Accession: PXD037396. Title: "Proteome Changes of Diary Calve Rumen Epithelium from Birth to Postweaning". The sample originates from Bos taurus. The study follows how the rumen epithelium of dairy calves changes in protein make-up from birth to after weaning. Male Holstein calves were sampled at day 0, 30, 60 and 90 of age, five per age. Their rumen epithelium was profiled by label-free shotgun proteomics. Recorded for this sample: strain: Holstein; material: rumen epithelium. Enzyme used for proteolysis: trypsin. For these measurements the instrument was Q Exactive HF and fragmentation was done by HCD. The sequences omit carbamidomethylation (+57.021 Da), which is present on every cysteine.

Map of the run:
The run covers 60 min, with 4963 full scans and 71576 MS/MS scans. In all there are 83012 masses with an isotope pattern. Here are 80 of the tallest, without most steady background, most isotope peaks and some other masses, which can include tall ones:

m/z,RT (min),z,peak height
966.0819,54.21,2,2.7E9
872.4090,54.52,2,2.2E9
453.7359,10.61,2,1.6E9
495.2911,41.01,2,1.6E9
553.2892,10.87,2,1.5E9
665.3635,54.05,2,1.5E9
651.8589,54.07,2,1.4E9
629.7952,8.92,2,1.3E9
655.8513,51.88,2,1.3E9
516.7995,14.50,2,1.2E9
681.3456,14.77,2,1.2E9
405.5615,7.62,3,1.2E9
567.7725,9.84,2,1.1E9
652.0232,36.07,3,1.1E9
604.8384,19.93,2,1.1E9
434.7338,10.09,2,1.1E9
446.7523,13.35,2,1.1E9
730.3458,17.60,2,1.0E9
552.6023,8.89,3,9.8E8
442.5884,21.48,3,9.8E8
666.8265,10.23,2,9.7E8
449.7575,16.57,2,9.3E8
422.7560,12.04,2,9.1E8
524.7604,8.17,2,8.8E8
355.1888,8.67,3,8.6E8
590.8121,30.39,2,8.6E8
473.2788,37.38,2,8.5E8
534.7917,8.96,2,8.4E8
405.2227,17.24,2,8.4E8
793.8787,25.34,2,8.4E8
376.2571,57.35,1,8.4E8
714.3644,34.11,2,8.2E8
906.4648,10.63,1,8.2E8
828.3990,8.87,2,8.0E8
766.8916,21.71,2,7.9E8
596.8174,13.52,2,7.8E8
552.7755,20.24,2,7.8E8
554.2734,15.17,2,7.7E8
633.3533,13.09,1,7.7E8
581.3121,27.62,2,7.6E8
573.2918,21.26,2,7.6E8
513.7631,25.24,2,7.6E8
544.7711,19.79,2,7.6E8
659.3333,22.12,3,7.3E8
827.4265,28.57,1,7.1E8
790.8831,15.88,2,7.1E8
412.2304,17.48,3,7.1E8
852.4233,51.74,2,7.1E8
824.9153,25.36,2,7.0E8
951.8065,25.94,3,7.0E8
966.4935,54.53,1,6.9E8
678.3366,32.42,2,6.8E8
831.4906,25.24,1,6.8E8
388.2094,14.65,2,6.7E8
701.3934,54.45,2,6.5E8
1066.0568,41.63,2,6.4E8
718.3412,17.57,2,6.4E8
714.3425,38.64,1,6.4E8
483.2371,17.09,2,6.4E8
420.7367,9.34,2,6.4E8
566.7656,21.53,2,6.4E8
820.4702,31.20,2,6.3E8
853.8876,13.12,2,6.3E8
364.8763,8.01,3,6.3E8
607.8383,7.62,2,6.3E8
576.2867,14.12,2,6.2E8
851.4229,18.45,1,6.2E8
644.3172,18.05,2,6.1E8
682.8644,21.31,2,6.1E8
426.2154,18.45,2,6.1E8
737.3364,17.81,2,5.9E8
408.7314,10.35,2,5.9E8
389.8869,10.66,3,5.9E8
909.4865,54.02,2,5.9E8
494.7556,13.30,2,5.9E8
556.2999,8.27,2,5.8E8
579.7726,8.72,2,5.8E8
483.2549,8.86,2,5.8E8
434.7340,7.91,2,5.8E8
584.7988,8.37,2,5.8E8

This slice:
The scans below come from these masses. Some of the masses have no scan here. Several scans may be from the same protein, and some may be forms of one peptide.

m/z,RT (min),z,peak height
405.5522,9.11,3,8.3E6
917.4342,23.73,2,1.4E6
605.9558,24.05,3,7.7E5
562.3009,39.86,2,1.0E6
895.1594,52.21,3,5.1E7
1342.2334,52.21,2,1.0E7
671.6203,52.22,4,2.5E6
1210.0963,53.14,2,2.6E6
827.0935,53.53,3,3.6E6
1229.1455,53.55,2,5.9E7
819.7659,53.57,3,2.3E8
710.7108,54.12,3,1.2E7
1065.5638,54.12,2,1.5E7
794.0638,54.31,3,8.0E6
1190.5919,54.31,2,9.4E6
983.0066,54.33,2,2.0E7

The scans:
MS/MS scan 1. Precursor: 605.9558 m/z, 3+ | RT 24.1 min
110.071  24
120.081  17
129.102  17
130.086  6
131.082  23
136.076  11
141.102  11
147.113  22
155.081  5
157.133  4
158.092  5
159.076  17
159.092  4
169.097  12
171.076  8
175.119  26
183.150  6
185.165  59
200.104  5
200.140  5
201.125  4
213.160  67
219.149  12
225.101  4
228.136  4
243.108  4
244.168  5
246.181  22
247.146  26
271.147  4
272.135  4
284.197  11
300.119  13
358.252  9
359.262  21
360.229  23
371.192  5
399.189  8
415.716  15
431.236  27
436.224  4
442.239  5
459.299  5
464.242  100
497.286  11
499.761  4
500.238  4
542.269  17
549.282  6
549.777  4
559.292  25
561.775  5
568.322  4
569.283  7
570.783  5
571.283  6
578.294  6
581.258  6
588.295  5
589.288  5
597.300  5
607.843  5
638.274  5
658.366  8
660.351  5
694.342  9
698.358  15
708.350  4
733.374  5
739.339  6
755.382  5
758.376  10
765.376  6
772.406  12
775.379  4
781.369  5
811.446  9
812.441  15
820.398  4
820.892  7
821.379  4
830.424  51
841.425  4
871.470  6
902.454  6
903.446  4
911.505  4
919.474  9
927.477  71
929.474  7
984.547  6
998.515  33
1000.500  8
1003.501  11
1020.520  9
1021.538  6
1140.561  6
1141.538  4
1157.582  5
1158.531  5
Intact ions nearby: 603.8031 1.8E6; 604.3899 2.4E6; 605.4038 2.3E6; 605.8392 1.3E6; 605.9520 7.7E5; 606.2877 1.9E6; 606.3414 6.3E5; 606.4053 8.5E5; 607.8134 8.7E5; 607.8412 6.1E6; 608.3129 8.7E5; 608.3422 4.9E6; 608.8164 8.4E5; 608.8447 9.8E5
Peptide matches: unidentified

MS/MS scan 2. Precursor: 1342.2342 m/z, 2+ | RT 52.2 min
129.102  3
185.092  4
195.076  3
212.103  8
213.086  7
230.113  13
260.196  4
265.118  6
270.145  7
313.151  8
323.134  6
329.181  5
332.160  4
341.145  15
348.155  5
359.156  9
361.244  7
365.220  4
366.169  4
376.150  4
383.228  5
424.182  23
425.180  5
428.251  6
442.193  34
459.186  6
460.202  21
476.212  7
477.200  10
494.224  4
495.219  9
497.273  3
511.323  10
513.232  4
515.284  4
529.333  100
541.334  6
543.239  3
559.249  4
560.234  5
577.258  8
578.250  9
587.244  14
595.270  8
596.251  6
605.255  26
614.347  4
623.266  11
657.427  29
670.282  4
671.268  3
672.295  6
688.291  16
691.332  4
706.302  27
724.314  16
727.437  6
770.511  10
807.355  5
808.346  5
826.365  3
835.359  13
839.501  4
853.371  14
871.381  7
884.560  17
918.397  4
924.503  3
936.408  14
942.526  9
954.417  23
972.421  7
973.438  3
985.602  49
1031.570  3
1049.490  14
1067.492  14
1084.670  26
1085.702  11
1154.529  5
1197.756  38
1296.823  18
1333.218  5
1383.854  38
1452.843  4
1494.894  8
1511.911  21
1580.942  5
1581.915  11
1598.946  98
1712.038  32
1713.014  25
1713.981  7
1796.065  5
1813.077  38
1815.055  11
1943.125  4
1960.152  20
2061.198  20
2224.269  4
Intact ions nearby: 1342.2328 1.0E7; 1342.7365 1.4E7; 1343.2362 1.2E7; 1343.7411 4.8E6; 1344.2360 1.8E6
Peptide matches:
#1 ETQTYTFTISQSVLVTNLKPATIK (prob. 99%)
Source protein: Alpha-2-macroglobulin like 1 (A2ML1, F1MB32)
Ions assigned:
129.102 → y1-H2O
212.103 → internal TQ-H2O
213.086 → b2-H2O
230.113 → internal TQ
260.196 → y2
265.118 → internal TY
270.145 → internal PAT
329.181 → internal ISQ
341.145 → b3-H2O
359.156 → b3
361.244 → y3
383.228 → internal PATI
428.251 → internal QSVL
442.193 → b4-H2O
460.202 → b4
494.224 → internal TQTY
511.323 → y5-H2O
513.232 → internal TYTF
529.333 → y5
595.270 → a5
605.255 → b5-H2O
623.266 → b5
657.427 → y6
706.302 → b6-H2O
724.314 → b6
770.511 → y7
853.371 → b7-H2O
871.381 → b7
884.560 → y8
954.417 → b8-H2O
972.421 → b8
985.602 → y9
1084.670 → y10
1154.529 → b10-H2O
1197.756 → y11
1296.823 → y12
1333.218 → precursor-H2O++
1383.854 → y13
1494.894 → y14-NH3
1511.911 → y14
1580.942 → y15-H2O
1581.915 → y15-NH3
1598.946 → y15
1712.038 → y16
1796.065 → y17-NH3
1813.077 → y17
1943.125 → y18-NH3
1960.152 → y18
2061.198 → y19
2224.269 → y20

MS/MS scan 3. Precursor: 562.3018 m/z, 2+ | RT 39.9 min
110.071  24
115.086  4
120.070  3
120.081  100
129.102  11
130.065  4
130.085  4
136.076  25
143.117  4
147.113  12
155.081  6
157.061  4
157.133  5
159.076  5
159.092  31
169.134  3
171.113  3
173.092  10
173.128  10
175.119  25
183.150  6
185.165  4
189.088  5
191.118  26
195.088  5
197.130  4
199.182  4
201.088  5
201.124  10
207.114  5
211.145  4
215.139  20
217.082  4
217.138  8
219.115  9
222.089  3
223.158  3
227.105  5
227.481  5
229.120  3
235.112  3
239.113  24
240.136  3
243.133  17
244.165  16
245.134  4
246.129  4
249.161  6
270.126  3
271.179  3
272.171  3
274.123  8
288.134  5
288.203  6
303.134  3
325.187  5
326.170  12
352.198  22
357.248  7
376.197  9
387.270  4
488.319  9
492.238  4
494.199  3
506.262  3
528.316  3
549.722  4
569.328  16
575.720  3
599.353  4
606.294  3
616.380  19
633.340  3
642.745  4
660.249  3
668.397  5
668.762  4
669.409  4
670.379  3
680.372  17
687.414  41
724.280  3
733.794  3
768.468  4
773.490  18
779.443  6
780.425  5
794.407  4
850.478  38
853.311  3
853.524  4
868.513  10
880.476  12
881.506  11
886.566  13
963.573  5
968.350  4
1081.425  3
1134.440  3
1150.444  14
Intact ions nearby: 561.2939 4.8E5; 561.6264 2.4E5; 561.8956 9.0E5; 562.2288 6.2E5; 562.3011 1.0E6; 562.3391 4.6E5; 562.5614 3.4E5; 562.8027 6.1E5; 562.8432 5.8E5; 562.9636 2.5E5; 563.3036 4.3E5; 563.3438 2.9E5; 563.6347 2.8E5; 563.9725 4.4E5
Peptide matches:
#1 CIYAQTVLR (prob. 99%)
Source protein: Alpha-2-macroglobulin like 1 (A2ML1, F1MB32)
Ions assigned:
136.076 → imm. Y
175.119 → y1
246.129 → a2
271.179 → y2-NH3
274.123 → b2
288.203 → y2
387.270 → y3
488.319 → y4
599.353 → y5-NH3
616.380 → y5
669.409 → y6-H2O
687.414 → y6
850.478 → y7
963.573 → y8

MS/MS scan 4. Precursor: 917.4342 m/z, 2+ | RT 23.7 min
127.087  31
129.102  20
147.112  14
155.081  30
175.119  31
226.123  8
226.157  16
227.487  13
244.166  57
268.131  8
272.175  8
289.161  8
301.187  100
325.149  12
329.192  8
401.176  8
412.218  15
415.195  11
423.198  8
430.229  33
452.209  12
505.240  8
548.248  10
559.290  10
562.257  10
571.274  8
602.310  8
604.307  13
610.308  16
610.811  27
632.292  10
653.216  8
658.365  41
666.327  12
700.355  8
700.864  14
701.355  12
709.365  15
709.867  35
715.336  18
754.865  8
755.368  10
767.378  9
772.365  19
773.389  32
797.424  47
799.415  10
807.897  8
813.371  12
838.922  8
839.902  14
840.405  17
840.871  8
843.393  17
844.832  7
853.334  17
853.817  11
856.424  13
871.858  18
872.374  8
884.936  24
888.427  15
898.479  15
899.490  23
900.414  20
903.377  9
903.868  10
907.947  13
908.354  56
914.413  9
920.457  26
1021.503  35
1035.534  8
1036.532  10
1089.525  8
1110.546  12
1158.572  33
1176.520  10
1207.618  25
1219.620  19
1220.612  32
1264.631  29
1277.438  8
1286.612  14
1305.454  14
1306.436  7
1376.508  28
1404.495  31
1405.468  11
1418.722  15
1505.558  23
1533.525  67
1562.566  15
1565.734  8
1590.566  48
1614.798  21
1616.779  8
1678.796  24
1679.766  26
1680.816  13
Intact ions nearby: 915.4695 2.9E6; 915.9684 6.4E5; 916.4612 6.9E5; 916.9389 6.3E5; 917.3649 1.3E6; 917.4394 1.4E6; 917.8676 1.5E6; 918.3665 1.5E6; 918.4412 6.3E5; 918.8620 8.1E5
Peptide matches:
#1 SAQNFQHTFN[Deamidated]VQAANR (prob. 99%)
Source protein: Alpha-2-macroglobulin like 1 (A2ML1, F1MB32)
Ions assigned:
175.119 → y1
289.161 → y2
401.176 → b4
548.248 → b5
559.290 → y5
571.274 → y10-NH3++
658.365 → y6
773.389 → y7
813.371 → b7
914.413 → b8
920.457 → y8
1021.503 → y9
1158.572 → y10
1176.520 → b10
1286.612 → y11

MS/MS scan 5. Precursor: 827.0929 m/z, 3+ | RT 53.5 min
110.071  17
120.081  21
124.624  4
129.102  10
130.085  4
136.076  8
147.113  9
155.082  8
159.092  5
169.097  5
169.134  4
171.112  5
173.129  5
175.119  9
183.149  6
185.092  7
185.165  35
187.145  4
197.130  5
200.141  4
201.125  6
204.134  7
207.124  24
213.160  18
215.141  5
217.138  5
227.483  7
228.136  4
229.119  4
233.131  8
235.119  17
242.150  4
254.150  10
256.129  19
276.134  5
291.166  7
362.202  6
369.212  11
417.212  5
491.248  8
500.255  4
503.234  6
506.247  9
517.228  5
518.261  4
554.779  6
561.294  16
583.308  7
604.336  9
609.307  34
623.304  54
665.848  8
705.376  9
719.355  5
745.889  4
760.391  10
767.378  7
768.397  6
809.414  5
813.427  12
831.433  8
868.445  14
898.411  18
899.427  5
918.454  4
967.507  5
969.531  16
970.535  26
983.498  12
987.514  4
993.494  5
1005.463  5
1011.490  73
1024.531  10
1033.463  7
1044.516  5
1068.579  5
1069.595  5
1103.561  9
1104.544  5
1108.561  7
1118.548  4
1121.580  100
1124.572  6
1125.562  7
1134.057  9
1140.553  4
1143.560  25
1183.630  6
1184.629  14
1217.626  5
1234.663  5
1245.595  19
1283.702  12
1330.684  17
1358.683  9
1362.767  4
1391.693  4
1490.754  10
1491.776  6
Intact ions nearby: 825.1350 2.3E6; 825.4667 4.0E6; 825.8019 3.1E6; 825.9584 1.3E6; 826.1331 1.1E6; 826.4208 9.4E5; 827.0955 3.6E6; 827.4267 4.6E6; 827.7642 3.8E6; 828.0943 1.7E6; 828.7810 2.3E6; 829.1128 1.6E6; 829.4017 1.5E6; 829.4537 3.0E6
Peptide matches:
#1 LVFQQEMLPHIPGVYTLEASGK + a sodium ion in place of a proton (+21.982 Da) (site open) (prob. 90%)
Source protein: Alpha-2-macroglobulin like 1 (A2ML1, F1MB32)
Ions assigned:
110.071 → imm. H
120.081 → imm. F
129.102 → y1-H2O
130.085 → y1-NH3
136.076 → imm. Y
147.113 → y1
155.082 → internal PG
185.165 → a2
204.134 → y2
207.124 → internal PH-CO
213.160 → b2
235.119 → internal PH
254.150 → internal PGV
276.134 → internal FQ
291.166 → y3
362.202 → y4
417.212 → internal PGVY
491.248 → y5
518.261 → internal PGVYT
561.294 → y11++
604.336 → y6
623.304 → b10++
705.376 → y7
767.378 → b6
868.445 → y8
898.411 → b7
967.507 → y9
983.498 → a8
993.494 → b8-H2O
1011.490 → b8
1024.531 → y10
1103.561 → y11-H2O
1104.544 → y11-NH3
1121.580 → y11
1134.057 → y20++
1217.626 → y12-NH3
1234.663 → y12
1245.595 → b10
1330.684 → a11
1358.683 → b11

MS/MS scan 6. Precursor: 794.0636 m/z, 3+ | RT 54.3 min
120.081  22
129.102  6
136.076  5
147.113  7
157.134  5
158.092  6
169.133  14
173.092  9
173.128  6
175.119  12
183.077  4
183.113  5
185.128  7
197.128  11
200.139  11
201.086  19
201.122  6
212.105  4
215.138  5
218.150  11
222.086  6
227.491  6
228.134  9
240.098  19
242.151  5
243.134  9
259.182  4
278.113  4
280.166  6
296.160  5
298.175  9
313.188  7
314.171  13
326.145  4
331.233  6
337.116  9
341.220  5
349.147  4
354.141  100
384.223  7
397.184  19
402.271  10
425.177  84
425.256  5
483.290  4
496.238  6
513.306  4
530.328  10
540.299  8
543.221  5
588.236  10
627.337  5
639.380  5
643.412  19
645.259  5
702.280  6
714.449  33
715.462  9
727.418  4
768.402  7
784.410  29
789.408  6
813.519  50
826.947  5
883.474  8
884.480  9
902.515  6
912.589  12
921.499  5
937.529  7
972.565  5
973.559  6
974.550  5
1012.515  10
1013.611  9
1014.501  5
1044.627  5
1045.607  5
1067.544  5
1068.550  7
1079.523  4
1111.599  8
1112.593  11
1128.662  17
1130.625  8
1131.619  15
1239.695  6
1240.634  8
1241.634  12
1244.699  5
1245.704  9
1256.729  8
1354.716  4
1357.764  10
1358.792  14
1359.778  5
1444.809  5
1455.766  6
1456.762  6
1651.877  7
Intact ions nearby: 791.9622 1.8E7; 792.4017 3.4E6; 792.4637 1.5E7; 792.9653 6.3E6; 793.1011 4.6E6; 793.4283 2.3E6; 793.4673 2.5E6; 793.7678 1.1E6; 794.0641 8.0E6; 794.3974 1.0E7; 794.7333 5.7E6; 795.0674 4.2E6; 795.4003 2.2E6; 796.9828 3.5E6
Peptide matches:
#1 [Gln->pyro-Glu]-QQNAYGGFSSTQDTVVALQALAK (prob. 99%)
Source protein: Alpha-2-macroglobulin like 1 (A2ML1, F1MB32)
Ions assigned:
120.081 → imm. F
129.102 → y1-H2O
136.076 → imm. Y
147.113 → y1
157.134 → internal AL-CO
185.128 → internal AL
200.139 → y2-H2O
201.122 → y2-NH3
212.105 → a2
218.150 → y2
222.086 → b2-H2O
240.098 → b2
242.151 → internal LQ
278.113 → internal YGG
313.188 → internal ALQ
326.145 → a3
331.233 → y3
337.116 → b3-NH3
349.147 → internal NAY
354.141 → b3
384.223 → internal ALQA
397.184 → a4
402.271 → y4
425.177 → b4
513.306 → y5-NH3
530.328 → y5
588.236 → b5
643.412 → y6
645.259 → b6
702.280 → b7
714.449 → y7
813.519 → y8
912.589 → y9
1128.662 → y11
1239.695 → y12-NH3
1256.729 → y12
1357.764 → y13
1444.809 → y14

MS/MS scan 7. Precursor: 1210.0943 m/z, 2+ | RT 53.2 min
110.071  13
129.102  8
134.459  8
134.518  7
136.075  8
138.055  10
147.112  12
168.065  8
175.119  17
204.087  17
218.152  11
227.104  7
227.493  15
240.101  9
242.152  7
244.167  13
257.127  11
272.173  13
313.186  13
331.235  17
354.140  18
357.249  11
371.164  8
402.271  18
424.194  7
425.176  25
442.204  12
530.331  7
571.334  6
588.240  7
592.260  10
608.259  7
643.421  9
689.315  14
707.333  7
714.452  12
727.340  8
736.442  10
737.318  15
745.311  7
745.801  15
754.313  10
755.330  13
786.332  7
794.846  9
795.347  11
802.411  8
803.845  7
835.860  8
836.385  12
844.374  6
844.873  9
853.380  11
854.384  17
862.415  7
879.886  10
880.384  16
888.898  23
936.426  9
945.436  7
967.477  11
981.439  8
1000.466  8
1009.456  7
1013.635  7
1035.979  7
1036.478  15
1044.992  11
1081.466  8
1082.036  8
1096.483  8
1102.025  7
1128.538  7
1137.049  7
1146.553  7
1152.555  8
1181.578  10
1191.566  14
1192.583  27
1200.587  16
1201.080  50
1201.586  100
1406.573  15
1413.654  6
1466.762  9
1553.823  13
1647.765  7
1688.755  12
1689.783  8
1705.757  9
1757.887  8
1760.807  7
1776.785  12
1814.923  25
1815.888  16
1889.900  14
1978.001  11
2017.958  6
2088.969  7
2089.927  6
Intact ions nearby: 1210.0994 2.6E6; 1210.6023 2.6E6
Relative to scan 6, this peptide measures about 39.01 Da heavier. Shared peaks include scan 6's y1, y2, y3, y4, y5, y6 and y7.
Peptide matches:
#1 QQNAYGGFSSTQDTVVALQALAK, carrying a sodium ion in place of a proton (+21.982 Da) at an undetermined site (prob. 90%)
Source protein: Alpha-2-macroglobulin like 1 (A2ML1, F1MB32)
Ions assigned:
129.102 → y1-H2O
136.075 → imm. Y
147.112 → y1
218.152 → y2
240.101 → b2-NH3
242.152 → internal LQ
257.127 → b2
313.186 → internal ALQ
331.235 → y3
354.140 → b3-NH3
371.164 → b3
402.271 → y4
424.194 → b4-H2O
425.176 → b4-NH3
442.204 → b4
530.331 → y5
588.240 → b5-NH3
643.421 → y6
714.452 → y7
1013.635 → y10
1082.036 → y21++
1137.049 → y22-H2O++
1201.080 → precursor-H2O++
1201.586 → precursor-NH3++
1406.573 → b13
1466.762 → y14
1553.823 → y15
1705.757 → b16
1757.887 → y17
1776.785 → b17
1814.923 → y18
1889.900 → b18
1978.001 → y19
2017.958 → b19
2088.969 → b20

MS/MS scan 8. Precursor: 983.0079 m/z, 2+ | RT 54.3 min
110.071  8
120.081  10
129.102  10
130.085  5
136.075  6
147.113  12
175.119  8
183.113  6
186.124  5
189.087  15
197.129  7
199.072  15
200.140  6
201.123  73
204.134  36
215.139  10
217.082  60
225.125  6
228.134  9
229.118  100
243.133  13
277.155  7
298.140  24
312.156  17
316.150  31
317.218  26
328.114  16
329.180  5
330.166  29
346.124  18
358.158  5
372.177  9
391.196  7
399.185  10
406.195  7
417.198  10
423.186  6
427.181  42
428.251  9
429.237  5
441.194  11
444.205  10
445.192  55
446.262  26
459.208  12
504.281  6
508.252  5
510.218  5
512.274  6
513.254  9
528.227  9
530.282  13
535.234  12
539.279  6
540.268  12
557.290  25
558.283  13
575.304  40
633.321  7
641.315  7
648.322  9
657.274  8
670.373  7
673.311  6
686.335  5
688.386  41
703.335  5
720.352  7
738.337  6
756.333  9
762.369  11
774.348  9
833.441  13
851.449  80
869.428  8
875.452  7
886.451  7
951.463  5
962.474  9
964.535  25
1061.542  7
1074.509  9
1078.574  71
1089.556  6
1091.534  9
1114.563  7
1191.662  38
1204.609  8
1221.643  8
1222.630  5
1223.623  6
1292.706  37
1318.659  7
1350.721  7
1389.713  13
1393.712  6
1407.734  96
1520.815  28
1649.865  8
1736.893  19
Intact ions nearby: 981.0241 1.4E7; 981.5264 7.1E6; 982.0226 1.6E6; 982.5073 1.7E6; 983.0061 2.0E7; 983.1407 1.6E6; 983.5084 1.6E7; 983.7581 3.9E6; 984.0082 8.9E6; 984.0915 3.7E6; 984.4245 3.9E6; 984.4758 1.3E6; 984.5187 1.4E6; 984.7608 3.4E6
Peptide matches:
#1 VESEIDTLNIYLEELGK (prob. 99%)
Source protein: Alpha-2-macroglobulin like 1 (A2ML1, F1MB32)
Ions assigned:
129.102 → y1-H2O
130.085 → y1-NH3
136.075 → imm. Y
147.113 → y1
186.124 → y2-H2O
189.087 → internal ES-CO
197.129 → internal TL-H2O
199.072 → internal ES-H2O
200.140 → internal LN-CO
201.123 → a2
204.134 → y2
215.139 → internal TL
217.082 → internal ES
225.125 → internal EI-H2O
228.134 → internal LN
229.118 → b2
243.133 → internal EI
277.155 → internal IY
298.140 → b3-H2O
312.156 → internal SEI-H2O
316.150 → b3
317.218 → y3
328.114 → internal ESE-H2O
329.180 → internal TLN
330.166 → internal SEI
346.124 → internal ESE
358.158 → internal EID
372.177 → internal LEE
391.196 → internal NIY
406.195 → internal YLE
417.198 → a4
427.181 → b4-H2O
428.251 → y4-H2O
429.237 → y4-NH3
444.205 → internal DTLN
445.192 → b4
446.262 → y4
459.208 → internal ESEI
504.281 → internal LNIY
530.282 → a5
540.268 → b5-H2O
557.290 → y5-H2O
558.283 → b5
575.304 → y5
670.373 → y6-H2O
673.311 → b6
688.386 → y6
756.333 → b7-H2O
774.348 → b7
833.441 → y7-H2O
851.449 → y7
869.428 → b8-H2O
964.535 → y8
1061.542 → y9-NH3
1078.574 → y9
1114.563 → b10
1191.662 → y10
1292.706 → y11
1389.713 → y12-H2O
1407.734 → y12
1520.815 → y13
1649.865 → y14
1736.893 → y15

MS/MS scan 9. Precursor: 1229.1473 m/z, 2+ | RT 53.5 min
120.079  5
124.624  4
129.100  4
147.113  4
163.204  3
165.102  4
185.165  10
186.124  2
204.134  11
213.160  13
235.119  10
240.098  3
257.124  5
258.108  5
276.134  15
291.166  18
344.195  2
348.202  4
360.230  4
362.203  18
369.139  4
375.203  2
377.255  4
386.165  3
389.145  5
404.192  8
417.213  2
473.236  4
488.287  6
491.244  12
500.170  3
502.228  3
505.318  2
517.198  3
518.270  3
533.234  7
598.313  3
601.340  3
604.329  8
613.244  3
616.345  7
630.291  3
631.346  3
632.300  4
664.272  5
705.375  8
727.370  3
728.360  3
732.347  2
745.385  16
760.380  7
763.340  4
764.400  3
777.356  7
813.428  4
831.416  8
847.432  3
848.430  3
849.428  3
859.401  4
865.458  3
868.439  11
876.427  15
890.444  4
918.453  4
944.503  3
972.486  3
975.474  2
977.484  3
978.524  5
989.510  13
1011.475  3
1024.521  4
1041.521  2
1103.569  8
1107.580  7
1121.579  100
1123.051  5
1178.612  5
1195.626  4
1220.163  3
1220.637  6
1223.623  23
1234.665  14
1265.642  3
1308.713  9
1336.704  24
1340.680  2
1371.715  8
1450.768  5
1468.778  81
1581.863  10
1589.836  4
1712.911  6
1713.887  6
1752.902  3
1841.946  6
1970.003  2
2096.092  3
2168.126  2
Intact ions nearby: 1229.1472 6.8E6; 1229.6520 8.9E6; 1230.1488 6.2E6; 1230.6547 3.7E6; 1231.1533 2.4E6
Compared with scan 5, this peptide measures about 21.98 Da lighter. Recurring here: that scan's y4, y5, y6, y7, y8, y10, y11 and y12. Moved by the same mass: scan 5's b6 to 745.385, b7 to 876.427, b8 to 989.510, b10 to 1223.623, b11 to 1336.704.
Peptide matches:
#1 LVFQQEMLPHIPGVYTLEASGK (prob. 99%)
Source protein: Alpha-2-macroglobulin like 1 (A2ML1, F1MB32)
Ions assigned:
120.079 → imm. F
147.113 → y1
185.165 → a2
186.124 → y2-H2O
204.134 → y2
213.160 → b2
235.119 → internal PH
240.098 → internal QE-H2O
257.124 → internal QQ
258.108 → internal QE
276.134 → internal FQ
291.166 → y3
344.195 → y4-H2O
348.202 → internal LPH
360.230 → b3
362.203 → y4
375.203 → internal VFQ
386.165 → internal QQE
389.145 → internal QEM
404.192 → internal FQQ
417.213 → internal PGVY
473.236 → y5-H2O
488.287 → b4
491.244 → y5
533.234 → internal FQQE
604.329 → y6
616.345 → b5
631.346 → internal PGVYTL
705.375 → y7
727.370 → b6-H2O
728.360 → b6-NH3
745.385 → b6
848.430 → a7
849.428 → a7 isotope
859.401 → b7-NH3
868.439 → y8
876.427 → b7
972.486 → b8-NH3
989.510 → b8
1024.521 → y10
1103.569 → y11-H2O
1121.579 → y11
1195.626 → a10
1220.637 → precursor-NH3++
1223.623 → b10
1234.665 → y12
1308.713 → a11
1336.704 → b11
1371.715 → y13
1450.768 → y14-H2O
1468.778 → y14
1581.863 → y15
1589.836 → b14
1712.911 → y16
1752.902 → b15
1841.946 → y17
1970.003 → y18
2096.092 → b18

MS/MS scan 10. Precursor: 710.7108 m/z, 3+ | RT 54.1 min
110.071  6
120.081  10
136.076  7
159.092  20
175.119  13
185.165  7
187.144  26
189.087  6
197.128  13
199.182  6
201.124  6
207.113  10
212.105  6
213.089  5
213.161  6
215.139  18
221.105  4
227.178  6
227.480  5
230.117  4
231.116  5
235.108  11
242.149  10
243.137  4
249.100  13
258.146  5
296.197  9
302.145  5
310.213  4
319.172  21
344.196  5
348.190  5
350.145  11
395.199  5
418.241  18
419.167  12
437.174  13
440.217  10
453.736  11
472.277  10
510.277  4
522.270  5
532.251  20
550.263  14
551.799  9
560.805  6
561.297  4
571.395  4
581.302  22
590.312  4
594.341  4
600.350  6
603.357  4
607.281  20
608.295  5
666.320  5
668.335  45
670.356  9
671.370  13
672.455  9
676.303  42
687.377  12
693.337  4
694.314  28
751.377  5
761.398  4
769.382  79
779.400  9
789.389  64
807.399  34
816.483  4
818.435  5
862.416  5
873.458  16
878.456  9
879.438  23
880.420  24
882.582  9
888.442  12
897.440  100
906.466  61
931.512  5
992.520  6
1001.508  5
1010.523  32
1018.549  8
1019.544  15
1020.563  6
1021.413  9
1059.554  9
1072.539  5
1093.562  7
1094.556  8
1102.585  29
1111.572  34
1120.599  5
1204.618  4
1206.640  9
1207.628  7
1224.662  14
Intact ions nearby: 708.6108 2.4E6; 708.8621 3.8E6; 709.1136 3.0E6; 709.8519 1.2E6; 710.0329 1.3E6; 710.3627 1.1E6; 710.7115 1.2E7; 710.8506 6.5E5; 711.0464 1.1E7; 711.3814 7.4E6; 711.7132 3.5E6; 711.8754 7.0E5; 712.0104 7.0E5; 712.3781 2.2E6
Peptide matches:
#1 [Gln->pyro-Glu]-QHTSLGSLVLTIQTSYVGSR (prob. 99%)
Source protein: Alpha-2-macroglobulin like 1 (A2ML1, F1MB32)
Ions assigned:
110.071 → imm. H
136.076 → imm. Y
175.119 → y1
185.165 → internal LV-CO
187.144 → internal LT-CO
189.087 → internal TS
197.128 → internal LT-H2O
201.124 → internal SL
213.161 → internal LV
215.139 → internal LT
221.105 → a2
242.149 → internal IQ
249.100 → b2
258.146 → internal SLG
302.145 → y3-NH3
319.172 → y3
350.145 → b3
395.199 → b8-H2O++
418.241 → y4
419.167 → b4-H2O
437.174 → b4
440.217 → y8-H2O++
453.736 → b9++
510.277 → b10++
522.270 → a5
532.251 → b5-H2O
550.263 → b5
551.799 → b11-H2O++
560.805 → b11++
581.302 → y5
607.281 → b6
666.320 → a7
668.335 → y6
676.303 → b7-H2O
694.314 → b7
751.377 → y7-H2O
769.382 → y7
779.400 → a8
789.389 → b8-H2O
807.399 → b8
879.438 → y8-H2O
880.420 → y8-NH3
897.440 → y8
906.466 → b9
992.520 → y9-H2O
1010.523 → y9
1019.544 → b10
1093.562 → y10-H2O
1094.556 → y10-NH3
1102.585 → b11-H2O
1111.572 → y10
1120.599 → b11
1206.640 → y11-H2O
1207.628 → y11-NH3
1224.662 → y11

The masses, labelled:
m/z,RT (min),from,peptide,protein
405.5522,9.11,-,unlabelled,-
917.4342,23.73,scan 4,SAQNFQHTFN[Deamidated]VQAANR,A2ML1
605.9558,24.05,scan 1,unlabelled,-
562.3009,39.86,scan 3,CIYAQTVLR,A2ML1
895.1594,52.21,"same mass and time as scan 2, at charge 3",ETQTYTFTISQSVLVTNLKPATIK,A2ML1
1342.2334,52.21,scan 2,ETQTYTFTISQSVLVTNLKPATIK,A2ML1
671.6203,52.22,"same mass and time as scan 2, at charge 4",ETQTYTFTISQSVLVTNLKPATIK,A2ML1
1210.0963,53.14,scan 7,QQNAYGGFSSTQDTVVALQALAK + a sodium ion in place of a proton (+21.982 Da) (site open),A2ML1
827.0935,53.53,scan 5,LVFQQEMLPHIPGVYTLEASGK + a sodium ion in place of a proton (+21.982 Da) (site open),A2ML1
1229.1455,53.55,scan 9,LVFQQEMLPHIPGVYTLEASGK,A2ML1
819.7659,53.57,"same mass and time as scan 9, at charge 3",LVFQQEMLPHIPGVYTLEASGK,A2ML1
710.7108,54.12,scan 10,[Gln->pyro-Glu]-QHTSLGSLVLTIQTSYVGSR,A2ML1
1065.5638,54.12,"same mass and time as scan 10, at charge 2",[Gln->pyro-Glu]-QHTSLGSLVLTIQTSYVGSR,A2ML1
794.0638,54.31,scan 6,[Gln->pyro-Glu]-QQNAYGGFSSTQDTVVALQALAK,A2ML1
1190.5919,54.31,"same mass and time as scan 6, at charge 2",[Gln->pyro-Glu]-QQNAYGGFSSTQDTVVALQALAK,A2ML1
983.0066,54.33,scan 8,VESEIDTLNIYLEELGK,A2ML1

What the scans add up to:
- Scans 2, 3, 4, 5, 6, 7, 8, 9 and 10: 7 peptides of Alpha-2-macroglobulin like 1 (A2ML1, F1MB32). These scans cover residues 1232-1254, 1272-1309, 1311-1319, 1344-1363 and 1398-1438 of its 1458 residues.